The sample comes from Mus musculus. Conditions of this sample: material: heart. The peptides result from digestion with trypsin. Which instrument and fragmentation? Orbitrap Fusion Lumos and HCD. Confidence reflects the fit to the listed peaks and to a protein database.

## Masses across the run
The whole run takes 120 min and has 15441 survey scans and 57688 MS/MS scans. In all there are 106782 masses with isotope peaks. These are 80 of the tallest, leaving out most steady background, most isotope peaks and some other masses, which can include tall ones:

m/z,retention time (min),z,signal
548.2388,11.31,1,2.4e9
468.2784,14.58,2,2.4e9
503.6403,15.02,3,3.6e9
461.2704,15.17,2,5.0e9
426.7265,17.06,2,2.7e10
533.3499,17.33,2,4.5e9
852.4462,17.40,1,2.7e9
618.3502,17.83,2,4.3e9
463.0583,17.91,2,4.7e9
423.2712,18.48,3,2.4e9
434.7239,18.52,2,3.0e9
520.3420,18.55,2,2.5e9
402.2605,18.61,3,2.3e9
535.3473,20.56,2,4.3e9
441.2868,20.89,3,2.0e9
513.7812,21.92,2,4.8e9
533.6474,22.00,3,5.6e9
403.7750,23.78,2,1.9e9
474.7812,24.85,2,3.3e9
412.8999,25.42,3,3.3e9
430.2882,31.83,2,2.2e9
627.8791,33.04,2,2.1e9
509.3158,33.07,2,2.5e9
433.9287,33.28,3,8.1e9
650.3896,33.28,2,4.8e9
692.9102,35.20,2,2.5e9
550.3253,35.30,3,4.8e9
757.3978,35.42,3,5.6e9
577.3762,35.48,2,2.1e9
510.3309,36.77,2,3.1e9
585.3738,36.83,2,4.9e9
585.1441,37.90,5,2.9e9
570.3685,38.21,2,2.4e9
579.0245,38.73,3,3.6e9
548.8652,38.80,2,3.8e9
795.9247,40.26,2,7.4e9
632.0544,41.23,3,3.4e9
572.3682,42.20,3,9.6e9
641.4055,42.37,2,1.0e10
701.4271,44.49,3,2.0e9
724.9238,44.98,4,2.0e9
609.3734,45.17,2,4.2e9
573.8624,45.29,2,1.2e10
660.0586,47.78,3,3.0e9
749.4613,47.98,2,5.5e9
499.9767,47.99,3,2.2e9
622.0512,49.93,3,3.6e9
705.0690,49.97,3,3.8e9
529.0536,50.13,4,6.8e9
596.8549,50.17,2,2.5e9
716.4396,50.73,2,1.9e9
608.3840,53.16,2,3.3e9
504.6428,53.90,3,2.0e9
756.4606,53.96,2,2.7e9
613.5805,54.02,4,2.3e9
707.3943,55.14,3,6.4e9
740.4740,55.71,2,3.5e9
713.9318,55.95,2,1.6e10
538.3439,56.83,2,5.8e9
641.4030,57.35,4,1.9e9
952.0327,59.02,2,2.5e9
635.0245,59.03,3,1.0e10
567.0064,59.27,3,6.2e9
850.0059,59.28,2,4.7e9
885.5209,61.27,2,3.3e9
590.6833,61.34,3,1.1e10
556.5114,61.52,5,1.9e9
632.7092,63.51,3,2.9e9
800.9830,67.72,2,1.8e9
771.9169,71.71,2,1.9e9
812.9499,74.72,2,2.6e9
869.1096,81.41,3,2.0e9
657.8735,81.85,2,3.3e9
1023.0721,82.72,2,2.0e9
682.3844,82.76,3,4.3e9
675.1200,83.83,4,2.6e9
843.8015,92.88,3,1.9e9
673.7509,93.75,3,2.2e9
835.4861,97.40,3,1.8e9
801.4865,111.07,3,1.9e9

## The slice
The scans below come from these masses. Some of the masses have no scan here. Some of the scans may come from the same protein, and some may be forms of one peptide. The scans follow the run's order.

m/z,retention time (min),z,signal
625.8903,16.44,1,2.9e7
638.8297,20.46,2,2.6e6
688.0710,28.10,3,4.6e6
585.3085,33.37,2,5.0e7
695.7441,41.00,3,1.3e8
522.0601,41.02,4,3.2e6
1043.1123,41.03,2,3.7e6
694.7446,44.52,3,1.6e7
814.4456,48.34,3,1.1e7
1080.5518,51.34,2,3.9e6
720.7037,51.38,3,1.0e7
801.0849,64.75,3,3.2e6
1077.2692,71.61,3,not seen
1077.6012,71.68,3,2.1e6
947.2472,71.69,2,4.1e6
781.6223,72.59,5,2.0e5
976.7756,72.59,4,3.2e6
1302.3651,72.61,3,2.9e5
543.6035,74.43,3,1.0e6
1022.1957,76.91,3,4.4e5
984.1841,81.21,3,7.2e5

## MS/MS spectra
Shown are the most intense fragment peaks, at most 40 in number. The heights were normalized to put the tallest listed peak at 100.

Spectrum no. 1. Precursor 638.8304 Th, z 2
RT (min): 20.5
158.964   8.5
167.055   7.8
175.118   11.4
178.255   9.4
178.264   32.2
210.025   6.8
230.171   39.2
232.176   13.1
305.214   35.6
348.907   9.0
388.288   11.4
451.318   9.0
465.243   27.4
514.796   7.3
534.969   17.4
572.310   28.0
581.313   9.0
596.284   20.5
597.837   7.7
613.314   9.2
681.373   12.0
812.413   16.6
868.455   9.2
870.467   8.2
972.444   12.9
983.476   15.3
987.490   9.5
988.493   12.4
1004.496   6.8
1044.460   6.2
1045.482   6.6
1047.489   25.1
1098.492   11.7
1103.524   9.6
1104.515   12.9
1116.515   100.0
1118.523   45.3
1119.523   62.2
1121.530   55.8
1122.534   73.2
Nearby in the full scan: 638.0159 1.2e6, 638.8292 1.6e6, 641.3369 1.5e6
Best hit: unknown

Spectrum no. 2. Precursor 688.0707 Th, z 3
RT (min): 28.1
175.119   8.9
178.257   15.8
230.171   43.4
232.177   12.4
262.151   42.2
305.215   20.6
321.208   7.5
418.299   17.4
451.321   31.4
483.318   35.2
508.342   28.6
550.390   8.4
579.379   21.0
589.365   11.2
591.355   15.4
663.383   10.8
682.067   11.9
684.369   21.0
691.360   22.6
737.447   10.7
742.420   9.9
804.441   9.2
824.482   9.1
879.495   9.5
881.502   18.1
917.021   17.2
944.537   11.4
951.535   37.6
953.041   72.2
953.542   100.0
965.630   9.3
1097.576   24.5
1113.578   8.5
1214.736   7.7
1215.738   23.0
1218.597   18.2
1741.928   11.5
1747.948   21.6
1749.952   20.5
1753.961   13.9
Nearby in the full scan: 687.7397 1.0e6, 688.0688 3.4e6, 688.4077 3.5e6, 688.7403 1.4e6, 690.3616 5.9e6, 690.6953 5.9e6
Best hit: [TMTpro]-LK[TMTpro]DSEGSGTAGK[TMTpro] 0.99
From: Intersectin-1 (Itsn1, Q9Z0R4)
Annotated peaks: {"451.32": "y1+", "508.34": "y2+", "579.38": "y3+", "737.45": "y5+", "824.48": "y6+", "881.50": "y7+", "1097.58": "y9+", "418.30": "b1+", "965.63": "b3+", "483.32": "b3++", "591.36": "b5++", "663.38": "b7++", "742.42": "b9++", "682.07": "precursor-H2O+++", "305.22": "cleaved tag"}
Probably mixed in: [TMTpro]-VDGDLPPDSR (2+, m/z 687.86): y1+ 175.12, y2+ 262.15, y6+ 684.37, b4+ 691.36, b5+ 804.44, b8+ 1113.58

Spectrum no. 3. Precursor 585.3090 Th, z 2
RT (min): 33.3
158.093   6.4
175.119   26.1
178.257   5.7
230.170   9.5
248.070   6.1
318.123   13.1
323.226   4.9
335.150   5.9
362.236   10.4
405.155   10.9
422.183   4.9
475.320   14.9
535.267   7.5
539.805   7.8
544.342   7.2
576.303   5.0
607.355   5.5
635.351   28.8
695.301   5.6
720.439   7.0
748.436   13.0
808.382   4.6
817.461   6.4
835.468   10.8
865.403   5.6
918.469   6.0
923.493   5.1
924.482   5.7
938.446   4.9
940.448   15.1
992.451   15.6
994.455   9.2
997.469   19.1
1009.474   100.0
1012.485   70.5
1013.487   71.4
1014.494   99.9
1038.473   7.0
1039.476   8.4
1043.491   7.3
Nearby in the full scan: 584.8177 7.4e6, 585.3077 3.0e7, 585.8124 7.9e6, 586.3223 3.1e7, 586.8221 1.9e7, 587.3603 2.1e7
Best hit: [TMTpro]-GLC[Carbamidomethyl]LSC[Carbamidomethyl]R 0.90; else [TMTpro]-GIC[Carbamidomethyl]LSC[Carbamidomethyl]R 0.10
From: Lipoprotein lipase (Lpl, P11152) (or a close relative)
Annotated peaks (best match): {"175.12": "y1+", "335.15": "y2+", "422.18": "y3+", "535.27": "y4+", "695.30": "y5+", "808.38": "y6+", "362.24": "b1+", "475.32": "b2+", "635.35": "b3+", "748.44": "b4+", "835.47": "b5+", "158.09": "y1-NH3+", "318.12": "y2-NH3+", "405.16": "y3-NH3+", "817.46": "b5-H2O+", "607.36": "a3+", "720.44": "a4+", "576.30": "precursor-H2O++"}

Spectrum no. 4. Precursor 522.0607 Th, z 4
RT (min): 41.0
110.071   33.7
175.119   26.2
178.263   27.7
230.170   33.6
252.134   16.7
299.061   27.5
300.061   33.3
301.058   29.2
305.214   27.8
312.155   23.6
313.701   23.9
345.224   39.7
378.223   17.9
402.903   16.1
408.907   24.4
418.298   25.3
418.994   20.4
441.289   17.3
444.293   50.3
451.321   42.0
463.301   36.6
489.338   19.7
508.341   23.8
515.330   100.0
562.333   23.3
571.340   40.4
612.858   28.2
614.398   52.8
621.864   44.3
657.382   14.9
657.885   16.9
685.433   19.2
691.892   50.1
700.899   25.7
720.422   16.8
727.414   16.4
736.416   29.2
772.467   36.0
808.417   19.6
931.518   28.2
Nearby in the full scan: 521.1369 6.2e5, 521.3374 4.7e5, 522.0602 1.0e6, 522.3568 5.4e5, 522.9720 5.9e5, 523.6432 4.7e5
Best hit: [TMTpro]-TSK[TMTpro]DTTASAVAVGLR 0.99
From: Trifunctional enzyme subunit alpha, mitochondrial (Hadha, Q8BMS1)
Annotated peaks: {"175.12": "y1+", "345.22": "y3+", "444.29": "y4+", "515.33": "y5+", "614.40": "y6+", "685.43": "y7+", "772.47": "y8+", "463.30": "b3++", "571.34": "b5++", "621.86": "b6++", "657.38": "b7++", "700.90": "b8++", "736.42": "b9++", "378.22": "y8-NH3++", "562.33": "b5-H2O++", "612.86": "b6-H2O++", "691.89": "b8-H2O++", "727.41": "b9-H2O++", "305.21": "cleaved tag", "657.89": "b7++ 13C"}

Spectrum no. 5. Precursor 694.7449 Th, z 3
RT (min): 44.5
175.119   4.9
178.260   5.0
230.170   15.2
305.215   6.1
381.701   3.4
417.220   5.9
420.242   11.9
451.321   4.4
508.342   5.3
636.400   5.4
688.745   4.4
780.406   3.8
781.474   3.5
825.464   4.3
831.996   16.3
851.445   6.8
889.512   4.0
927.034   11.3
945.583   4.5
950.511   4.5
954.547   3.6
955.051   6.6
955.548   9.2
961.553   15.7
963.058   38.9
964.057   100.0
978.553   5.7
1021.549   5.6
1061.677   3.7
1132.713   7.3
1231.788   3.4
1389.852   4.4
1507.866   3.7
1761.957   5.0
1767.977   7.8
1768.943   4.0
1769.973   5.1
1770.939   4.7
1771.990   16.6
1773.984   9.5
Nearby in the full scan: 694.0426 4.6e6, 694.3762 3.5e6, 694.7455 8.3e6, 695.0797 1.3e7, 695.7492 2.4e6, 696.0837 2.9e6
Best hit: [TMTpro]-DTTASAVAVGLRQGK[TMTpro] 0.99
From: Trifunctional enzyme subunit alpha, mitochondrial (Hadha, Q8BMS1)
Annotated peaks: {"451.32": "y1+", "508.34": "y2+", "636.40": "y3+", "1061.68": "y7+", "1132.71": "y8+", "1231.79": "y9+", "1389.85": "y11+", "781.47": "y13++", "832.00": "y14++", "420.24": "b1+", "780.41": "b5+", "851.45": "b6+", "950.51": "b7+", "1021.55": "b8+", "945.58": "y6-NH3+", "688.75": "precursor-H2O+++", "305.22": "cleaved tag"}

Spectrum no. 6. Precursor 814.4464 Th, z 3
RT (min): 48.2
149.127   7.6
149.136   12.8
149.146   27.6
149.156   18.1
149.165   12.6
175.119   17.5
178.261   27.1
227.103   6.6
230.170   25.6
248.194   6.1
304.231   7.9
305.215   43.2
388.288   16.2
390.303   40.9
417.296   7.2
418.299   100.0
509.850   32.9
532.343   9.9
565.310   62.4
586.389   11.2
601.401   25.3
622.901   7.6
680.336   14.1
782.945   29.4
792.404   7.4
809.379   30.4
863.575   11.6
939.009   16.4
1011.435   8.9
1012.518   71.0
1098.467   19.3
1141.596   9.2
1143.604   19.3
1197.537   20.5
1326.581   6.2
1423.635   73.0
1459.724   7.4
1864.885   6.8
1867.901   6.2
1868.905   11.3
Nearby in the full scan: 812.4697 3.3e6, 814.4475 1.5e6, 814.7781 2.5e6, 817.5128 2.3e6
Best hit: [TMTpro]-LPAK[TMTpro]PEVSSDEDVQYR 0.99
From: Trifunctional enzyme subunit alpha, mitochondrial (Hadha, Q8BMS1)
Annotated peaks: {"175.12": "y1+", "565.31": "y4+", "680.34": "y5+", "809.38": "y6+", "1011.44": "y8+", "1098.47": "y9+", "1197.54": "y10+", "1326.58": "y11+", "1423.64": "y12+", "1012.52": "y15++", "418.30": "b1+", "586.39": "b3+", "509.85": "b4++", "622.90": "b6++", "939.01": "b12++", "390.30": "a1+", "227.10": "internal-PE", "601.40": "internal-PAK[TMTpro]", "305.22": "cleaved tag"}

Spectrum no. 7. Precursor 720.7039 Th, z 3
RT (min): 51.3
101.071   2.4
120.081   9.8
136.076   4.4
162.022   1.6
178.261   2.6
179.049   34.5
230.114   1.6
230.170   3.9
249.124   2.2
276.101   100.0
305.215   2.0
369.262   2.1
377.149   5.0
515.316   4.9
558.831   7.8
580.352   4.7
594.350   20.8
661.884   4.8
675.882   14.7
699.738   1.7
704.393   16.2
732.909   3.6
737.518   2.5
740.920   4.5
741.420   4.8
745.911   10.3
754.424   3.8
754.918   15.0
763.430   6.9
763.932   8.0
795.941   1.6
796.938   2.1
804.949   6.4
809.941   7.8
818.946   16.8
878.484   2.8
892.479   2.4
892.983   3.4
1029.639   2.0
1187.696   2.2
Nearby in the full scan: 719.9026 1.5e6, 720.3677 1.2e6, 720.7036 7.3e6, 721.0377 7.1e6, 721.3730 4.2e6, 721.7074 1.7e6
Best hit: [TMTpro]-K[TMTpro]YESAYGTQFTPC[Carbamidomethyl] 0.99
From: Trifunctional enzyme subunit alpha, mitochondrial (Hadha, Q8BMS1)
Annotated peaks: {"179.05": "y1+", "276.10": "y2+", "377.15": "y3+", "737.52": "b1+", "369.26": "b1++", "515.32": "b3++", "558.83": "b4++", "1187.70": "b5+", "594.35": "b5++", "675.88": "b6++", "704.39": "b7++", "754.92": "b8++", "818.95": "b9++", "892.48": "b10++", "745.91": "b8-H2O++", "809.94": "b9-H2O++", "230.11": "internal-TQ", "249.12": "internal-FT", "101.07": "imm. Q", "120.08": "imm. F", "136.08": "imm. Y", "305.22": "cleaved tag", "892.98": "b10++ 13C"}

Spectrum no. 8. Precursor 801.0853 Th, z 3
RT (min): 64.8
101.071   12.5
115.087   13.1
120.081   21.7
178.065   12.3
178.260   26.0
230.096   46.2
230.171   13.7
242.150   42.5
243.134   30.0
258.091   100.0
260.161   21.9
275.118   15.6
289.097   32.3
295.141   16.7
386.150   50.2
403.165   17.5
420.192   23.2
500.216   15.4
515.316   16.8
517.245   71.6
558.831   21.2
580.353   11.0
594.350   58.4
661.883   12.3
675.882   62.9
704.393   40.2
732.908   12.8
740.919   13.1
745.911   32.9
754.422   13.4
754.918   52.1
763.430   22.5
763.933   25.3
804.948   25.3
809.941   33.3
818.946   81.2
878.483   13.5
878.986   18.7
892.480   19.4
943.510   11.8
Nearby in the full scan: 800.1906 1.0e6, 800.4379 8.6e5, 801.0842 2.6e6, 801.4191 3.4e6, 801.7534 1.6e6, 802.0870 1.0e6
Compared with scan 7, this peptide measures about 241.14 Da heavier. Shared peaks include scan 7's b3++, b4++, b5++, b6++, b7++, b8++, b9++ and b10++. Shifted by that mass: that scan's y1+ to 420.19 (y3+ here), y2+ to 517.25 (y4+ here).
Best hit: [TMTpro]-K[TMTpro]YESAYGTQFTPC[Carbamidomethyl]QL 0.99
From: Trifunctional enzyme subunit alpha, mitochondrial (Hadha, Q8BMS1)
Annotated peaks: {"260.16": "y2+", "420.19": "y3+", "517.25": "y4+", "515.32": "b3++", "558.83": "b4++", "594.35": "b5++", "675.88": "b6++", "704.39": "b7++", "754.92": "b8++", "818.95": "b9++", "892.48": "b10++", "242.15": "y2-H2O+", "243.13": "y2-NH3+", "403.17": "y3-NH3+", "500.22": "y4-NH3+", "745.91": "b8-H2O++", "809.94": "b9-H2O++", "230.10": "internal-PC[Carbamidomethyl]-CO", "258.09": "internal-PC[Carbamidomethyl]", "289.10": "internal-C[Carbamidomethyl]Q", "386.15": "internal-PC[Carbamidomethyl]Q", "101.07": "imm. Q", "120.08": "imm. F"}

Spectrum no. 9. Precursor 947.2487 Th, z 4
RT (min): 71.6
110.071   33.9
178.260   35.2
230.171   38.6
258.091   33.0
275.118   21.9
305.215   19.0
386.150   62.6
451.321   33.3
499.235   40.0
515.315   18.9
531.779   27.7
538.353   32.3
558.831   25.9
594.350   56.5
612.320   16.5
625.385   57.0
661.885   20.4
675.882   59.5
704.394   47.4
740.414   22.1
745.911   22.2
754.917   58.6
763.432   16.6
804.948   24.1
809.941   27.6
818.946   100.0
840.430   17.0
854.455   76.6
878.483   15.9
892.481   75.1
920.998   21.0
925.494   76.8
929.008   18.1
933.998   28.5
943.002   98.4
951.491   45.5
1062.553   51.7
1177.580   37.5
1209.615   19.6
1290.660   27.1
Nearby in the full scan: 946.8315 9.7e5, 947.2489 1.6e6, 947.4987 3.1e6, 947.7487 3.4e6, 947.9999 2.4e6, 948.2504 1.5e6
Compared with scan 8, the neutral mass is about 1384.73 Da heavier. Recurring here: that scan's b3++, b4++, b5++, b6++, b7++, b8++, b9++ and b10++.
Best hit: [TMTpro]-K[TMTpro]YESAYGTQFTPC[Carbamidomethyl]QLLLDHANN[Deamidated]SSK[TMTpro] 0.98
From: Trifunctional enzyme subunit alpha, mitochondrial (Hadha, Q8BMS1)
Annotated peaks: {"451.32": "y1+", "538.35": "y2+", "625.39": "y3+", "740.41": "y4+", "854.46": "y5+", "925.49": "y6+", "1062.55": "y7+", "531.78": "y7++", "1177.58": "y8+", "1290.66": "y9+", "951.49": "y14++", "515.32": "b3++", "558.83": "b4++", "594.35": "b5++", "675.88": "b6++", "704.39": "b7++", "754.92": "b8++", "818.95": "b9++", "892.48": "b10++", "943.00": "b11++", "1209.62": "y19-H2O++", "745.91": "b8-H2O++", "809.94": "b9-H2O++", "934.00": "b11-H2O++", "258.09": "internal-PC[Carbamidomethyl]", "386.15": "internal-PC[Carbamidomethyl]Q", "499.24": "internal-PC[Carbamidomethyl]QL", "612.32": "internal-PC[Carbamidomethyl]QLL", "110.07": "imm. H", "305.22": "cleaved tag"}

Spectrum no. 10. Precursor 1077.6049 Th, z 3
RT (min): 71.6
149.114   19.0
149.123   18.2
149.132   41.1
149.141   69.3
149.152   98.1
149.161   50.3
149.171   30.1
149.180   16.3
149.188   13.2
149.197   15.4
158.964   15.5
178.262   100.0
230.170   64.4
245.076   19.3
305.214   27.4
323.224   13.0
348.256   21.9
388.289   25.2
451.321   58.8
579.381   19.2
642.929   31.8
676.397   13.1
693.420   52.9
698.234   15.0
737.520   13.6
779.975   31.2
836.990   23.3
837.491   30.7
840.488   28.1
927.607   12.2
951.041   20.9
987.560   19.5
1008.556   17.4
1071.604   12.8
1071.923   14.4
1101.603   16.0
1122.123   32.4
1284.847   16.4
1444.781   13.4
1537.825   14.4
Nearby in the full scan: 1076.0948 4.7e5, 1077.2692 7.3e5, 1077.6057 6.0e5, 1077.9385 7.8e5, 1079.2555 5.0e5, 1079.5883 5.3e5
Best hit: [TMTpro]-K[TMTpro]K[TMTpro]DASDDLDDLNFFNQK[TMTpro] as its M+1 isotope 0.99
From: Eukaryotic translation initiation factor 2 subunit 2 (Eif2s2, Q99L45)
Annotated peaks: {"451.32": "y1+", "579.38": "y2+", "693.42": "y3+", "840.49": "y4+", "987.56": "y5+", "1101.60": "y6+", "737.52": "b1+", "1284.85": "b3+", "642.93": "b3++", "836.99": "b7++", "951.04": "b9++", "1008.56": "b10++", "1122.12": "b12++", "676.40": "y3-NH3+", "1071.60": "precursor-NH3+++", "305.21": "cleaved tag", "837.49": "b7++ 13C"}

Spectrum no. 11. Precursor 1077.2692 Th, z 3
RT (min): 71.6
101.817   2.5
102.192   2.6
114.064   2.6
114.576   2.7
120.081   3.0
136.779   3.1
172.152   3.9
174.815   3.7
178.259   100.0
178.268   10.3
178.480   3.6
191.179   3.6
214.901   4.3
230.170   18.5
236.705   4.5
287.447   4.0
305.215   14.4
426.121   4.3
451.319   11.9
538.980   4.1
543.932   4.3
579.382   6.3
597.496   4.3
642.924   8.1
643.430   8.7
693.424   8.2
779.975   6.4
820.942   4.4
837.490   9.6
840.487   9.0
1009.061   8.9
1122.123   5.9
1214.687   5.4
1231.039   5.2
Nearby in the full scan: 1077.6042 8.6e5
Best hit: [TMTpro]-K[TMTpro]K[TMTpro]DASDDLDDLNFFNQK[TMTpro] 0.90
From: Eukaryotic translation initiation factor 2 subunit 2 (Eif2s2, Q99L45)
Annotated peaks: {"451.32": "y1+", "579.38": "y2+", "693.42": "y3+", "840.49": "y4+", "1214.69": "y7+", "642.92": "b3++", "1122.12": "b12++", "120.08": "imm. F", "305.22": "cleaved tag", "643.43": "b3++ 13C"}

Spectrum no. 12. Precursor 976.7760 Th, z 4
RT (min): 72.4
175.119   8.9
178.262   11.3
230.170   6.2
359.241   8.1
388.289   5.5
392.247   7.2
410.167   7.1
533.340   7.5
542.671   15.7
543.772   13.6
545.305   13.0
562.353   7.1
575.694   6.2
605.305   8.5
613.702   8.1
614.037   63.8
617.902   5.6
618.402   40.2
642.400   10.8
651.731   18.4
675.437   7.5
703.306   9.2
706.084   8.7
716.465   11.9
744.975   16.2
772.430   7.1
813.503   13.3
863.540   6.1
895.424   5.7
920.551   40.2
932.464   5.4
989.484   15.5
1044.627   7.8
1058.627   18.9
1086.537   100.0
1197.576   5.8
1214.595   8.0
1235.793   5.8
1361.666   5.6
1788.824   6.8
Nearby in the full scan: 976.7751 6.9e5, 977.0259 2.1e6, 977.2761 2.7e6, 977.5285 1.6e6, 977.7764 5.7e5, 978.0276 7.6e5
Best hit: [TMTpro]-SIGIQK[TMTpro]PVGHVDIYPN[Deamidated]GGTFQPGC[Carbamidomethyl]NIGEAIR 0.85; else [TMTpro]-SIGIQK[TMTpro]PVGHVDIYPNGGTFQPGC[Carbamidomethyl]NIGEAIR as its M+1 isotope 0.05
From: Lipoprotein lipase (Lpl, P11152)
Annotated peaks (best match): {"175.12": "y1+", "359.24": "y3+", "545.31": "y5+", "772.43": "y7+", "932.46": "y8+", "989.48": "y9+", "1086.54": "y10+", "543.77": "y10++", "1214.60": "y11+", "1361.67": "y12+", "1788.82": "y17+", "392.25": "b1+", "562.35": "b3+", "675.44": "b4+", "1235.79": "b6+", "618.40": "b6++", "716.47": "b8++", "744.98": "b9++", "813.50": "b10++", "542.67": "b10+++", "575.69": "b11+++", "920.55": "b12++", "614.04": "b12+++", "651.73": "b13+++", "1058.63": "b14++", "706.08": "b14+++", "1197.58": "y11-NH3+", "605.31": "internal-PVGHVD"}

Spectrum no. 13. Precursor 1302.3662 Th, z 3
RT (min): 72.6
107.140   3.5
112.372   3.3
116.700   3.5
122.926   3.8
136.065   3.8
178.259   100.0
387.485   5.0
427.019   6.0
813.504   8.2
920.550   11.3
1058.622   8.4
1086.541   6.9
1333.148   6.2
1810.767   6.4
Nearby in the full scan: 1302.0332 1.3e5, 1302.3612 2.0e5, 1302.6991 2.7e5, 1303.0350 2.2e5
Best hit: [TMTpro]-SIGIQK[TMTpro]PVGHVDIYPN[Deamidated]GGTFQPGC[Carbamidomethyl]NIGEAIR as its M+1 isotope 0.45; else [TMTpro]-SIGIQK[TMTpro]PVGHVDIYPNGGTFQPGC[Carbamidomethyl]NIGEAIR as its M+2 isotope 0.10
From: Lipoprotein lipase (Lpl, P11152), if the peptide is right
Annotated peaks (best match): {"1086.54": "y10+", "813.50": "b10++", "920.55": "b12++", "1058.62": "b14++"}

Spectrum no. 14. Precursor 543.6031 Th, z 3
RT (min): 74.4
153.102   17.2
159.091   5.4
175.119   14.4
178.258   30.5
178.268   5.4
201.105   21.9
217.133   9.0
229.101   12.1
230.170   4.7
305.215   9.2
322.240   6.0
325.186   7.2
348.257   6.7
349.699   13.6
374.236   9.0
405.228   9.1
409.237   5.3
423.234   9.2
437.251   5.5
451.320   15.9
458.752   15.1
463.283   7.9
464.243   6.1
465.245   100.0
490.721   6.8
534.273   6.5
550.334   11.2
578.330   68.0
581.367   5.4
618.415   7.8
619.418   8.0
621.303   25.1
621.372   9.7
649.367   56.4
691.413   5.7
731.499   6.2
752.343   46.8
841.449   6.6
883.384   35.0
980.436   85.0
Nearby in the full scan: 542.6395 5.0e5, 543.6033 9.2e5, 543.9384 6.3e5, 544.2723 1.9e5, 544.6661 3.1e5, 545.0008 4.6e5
Best hit: [TMTpro]-C[Carbamidomethyl]LAPMMSEVMR 0.99
From: Trifunctional enzyme subunit alpha, mitochondrial (Hadha, Q8BMS1)
Annotated peaks: {"175.12": "y1+", "405.23": "y3+", "534.27": "y4+", "621.30": "y5+", "752.34": "y6+", "883.38": "y7+", "980.44": "y8+", "490.72": "y8++", "465.25": "b1+", "578.33": "b2+", "649.37": "b3+", "437.25": "a1+", "550.33": "a2+", "621.37": "a3+", "201.11": "internal-PM-CO", "229.10": "internal-PM", "305.22": "cleaved tag"}

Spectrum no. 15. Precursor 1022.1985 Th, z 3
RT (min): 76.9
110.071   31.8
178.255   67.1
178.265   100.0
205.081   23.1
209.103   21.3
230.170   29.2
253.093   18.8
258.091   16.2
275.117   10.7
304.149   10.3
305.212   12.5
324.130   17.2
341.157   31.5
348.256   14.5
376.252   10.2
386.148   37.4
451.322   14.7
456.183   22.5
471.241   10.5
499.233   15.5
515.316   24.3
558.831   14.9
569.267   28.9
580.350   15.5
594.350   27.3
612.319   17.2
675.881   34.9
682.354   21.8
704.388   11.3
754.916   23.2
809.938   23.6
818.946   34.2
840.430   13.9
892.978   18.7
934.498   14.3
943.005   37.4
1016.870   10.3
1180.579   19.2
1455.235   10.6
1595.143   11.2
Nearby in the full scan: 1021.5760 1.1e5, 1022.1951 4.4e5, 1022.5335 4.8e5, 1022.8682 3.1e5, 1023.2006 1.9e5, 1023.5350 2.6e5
Relative to scan 8, this peptide measures about 663.34 Da heavier. Recurring here: that scan's b3++, b4++, b5++, b6++, b7++, b8++ and b9++. Moved by the same mass: that scan's y4+ to 1180.58 (y10+ here).
Best hit: [TMTpro]-K[TMTpro]YESAYGTQFTPC[Carbamidomethyl]QLLLDHAN 0.99
From: Trifunctional enzyme subunit alpha, mitochondrial (Hadha, Q8BMS1)
Annotated peaks: {"341.16": "y3+", "456.18": "y4+", "569.27": "y5+", "682.35": "y6+", "1180.58": "y10+", "515.32": "b3++", "558.83": "b4++", "594.35": "b5++", "675.88": "b6++", "704.39": "b7++", "754.92": "b8++", "818.95": "b9++", "943.01": "b11++", "324.13": "y3-NH3+", "809.94": "b9-H2O++", "934.50": "b11-NH3++", "209.10": "internal-HA", "253.09": "internal-DH", "258.09": "internal-PC[Carbamidomethyl]", "386.15": "internal-PC[Carbamidomethyl]Q", "499.23": "internal-PC[Carbamidomethyl]QL", "612.32": "internal-PC[Carbamidomethyl]QLL", "110.07": "imm. H"}

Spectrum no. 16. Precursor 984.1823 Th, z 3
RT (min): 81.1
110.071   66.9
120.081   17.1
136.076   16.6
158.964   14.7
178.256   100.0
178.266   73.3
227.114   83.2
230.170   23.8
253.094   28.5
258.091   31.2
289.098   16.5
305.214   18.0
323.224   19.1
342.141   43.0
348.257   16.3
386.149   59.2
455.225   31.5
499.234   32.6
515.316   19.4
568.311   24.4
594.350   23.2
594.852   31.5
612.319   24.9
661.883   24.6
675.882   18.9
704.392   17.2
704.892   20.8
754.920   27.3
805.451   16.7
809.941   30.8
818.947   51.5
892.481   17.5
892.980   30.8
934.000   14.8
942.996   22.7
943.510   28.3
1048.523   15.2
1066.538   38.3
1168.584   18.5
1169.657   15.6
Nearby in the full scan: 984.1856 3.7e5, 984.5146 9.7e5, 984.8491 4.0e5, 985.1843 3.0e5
Relative to scan 15, this peptide measures about 114.05 Da lighter. The peaks in common include scan 15's b3++, b5++, b6++, b7++, b8++, b9++ and b11++. Shifted by that mass: that scan's y3+ to 227.11 (y2+ here), y4+ to 342.14 (y3+ here), y5+ to 455.23 (y4+ here), y6+ to 568.31 (y5+ here), y10+ to 1066.54 (y9+ here).
Best hit: [TMTpro]-K[TMTpro]YESAYGTQFTPC[Carbamidomethyl]QLLLDHA 0.99
From: Trifunctional enzyme subunit alpha, mitochondrial (Hadha, Q8BMS1)
Annotated peaks: {"227.11": "y2+", "342.14": "y3+", "455.23": "y4+", "568.31": "y5+", "1066.54": "y9+", "515.32": "b3++", "594.35": "b5++", "675.88": "b6++", "704.39": "b7++", "754.92": "b8++", "818.95": "b9++", "892.48": "b10++", "943.00": "b11++", "1048.52": "y9-H2O+", "809.94": "b9-H2O++", "934.00": "b11-H2O++", "253.09": "internal-DH", "258.09": "internal-PC[Carbamidomethyl]", "289.10": "internal-C[Carbamidomethyl]Q", "386.15": "internal-PC[Carbamidomethyl]Q", "499.23": "internal-PC[Carbamidomethyl]QL", "612.32": "internal-PC[Carbamidomethyl]QLL", "110.07": "imm. H", "120.08": "imm. F", "136.08": "imm. Y", "305.21": "cleaved tag", "594.85": "b5++ 13C", "704.89": "b7++ 13C", "892.98": "b10++ 13C"}

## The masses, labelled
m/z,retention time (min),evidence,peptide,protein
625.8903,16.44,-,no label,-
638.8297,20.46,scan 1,no label,-
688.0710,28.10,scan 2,[TMTpro]-LK[TMTpro]DSEGSGTAGK[TMTpro],Itsn1
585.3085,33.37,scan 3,[TMTpro]-GLC[Carbamidomethyl]LSC[Carbamidomethyl]R,Lpl (or a close relative)
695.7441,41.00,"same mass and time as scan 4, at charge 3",[TMTpro]-TSK[TMTpro]DTTASAVAVGLR,Hadha
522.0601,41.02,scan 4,[TMTpro]-TSK[TMTpro]DTTASAVAVGLR,Hadha
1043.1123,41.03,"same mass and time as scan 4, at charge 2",[TMTpro]-TSK[TMTpro]DTTASAVAVGLR,Hadha
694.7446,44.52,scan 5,[TMTpro]-DTTASAVAVGLRQGK[TMTpro],Hadha
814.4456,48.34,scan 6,[TMTpro]-LPAK[TMTpro]PEVSSDEDVQYR,Hadha
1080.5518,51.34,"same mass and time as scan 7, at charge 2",[TMTpro]-K[TMTpro]YESAYGTQFTPC[Carbamidomethyl],Hadha
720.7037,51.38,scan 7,[TMTpro]-K[TMTpro]YESAYGTQFTPC[Carbamidomethyl],Hadha
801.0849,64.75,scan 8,[TMTpro]-K[TMTpro]YESAYGTQFTPC[Carbamidomethyl]QL,Hadha
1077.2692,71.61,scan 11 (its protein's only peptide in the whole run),[TMTpro]-K[TMTpro]K[TMTpro]DASDDLDDLNFFNQK[TMTpro],Eif2s2 (rests on one peptide)
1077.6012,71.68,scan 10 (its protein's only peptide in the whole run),[TMTpro]-K[TMTpro]K[TMTpro]DASDDLDDLNFFNQK[TMTpro] as its M+1 isotope,Eif2s2 (rests on one peptide)
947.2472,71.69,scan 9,[TMTpro]-K[TMTpro]YESAYGTQFTPC[Carbamidomethyl]QLLLDHANN[Deamidated]SSK[TMTpro],Hadha
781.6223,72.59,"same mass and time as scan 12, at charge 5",[TMTpro]-SIGIQK[TMTpro]PVGHVDIYPN[Deamidated]GGTFQPGC[Carbamidomethyl]NIGEAIR,Lpl
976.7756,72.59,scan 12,[TMTpro]-SIGIQK[TMTpro]PVGHVDIYPN[Deamidated]GGTFQPGC[Carbamidomethyl]NIGEAIR,Lpl
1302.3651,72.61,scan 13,[TMTpro]-SIGIQK[TMTpro]PVGHVDIYPN[Deamidated]GGTFQPGC[Carbamidomethyl]NIGEAIR as its M+1 isotope (only a guess),"Lpl, if the peptide is right"
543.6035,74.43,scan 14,[TMTpro]-C[Carbamidomethyl]LAPMMSEVMR,Hadha
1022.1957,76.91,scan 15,[TMTpro]-K[TMTpro]YESAYGTQFTPC[Carbamidomethyl]QLLLDHAN,Hadha
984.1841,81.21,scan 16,[TMTpro]-K[TMTpro]YESAYGTQFTPC[Carbamidomethyl]QLLLDHA,Hadha

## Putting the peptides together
- Scans 3 and 12: 2 peptides of Lipoprotein lipase (Lpl, P11152). These scans cover residues 220-250 and 300-306 of its 474 residues. 1 of the peptides could also come from a close relative. Scan 13 may belong here too.
- Scans 4, 5, 6, 7, 8, 9, 14, 15 and 16: 9 peptides of Trifunctional enzyme subunit alpha, mitochondrial (Hadha, Q8BMS1). These scans cover residues 517-534, 550-560, 661-676 and 735-759 of its 763 residues.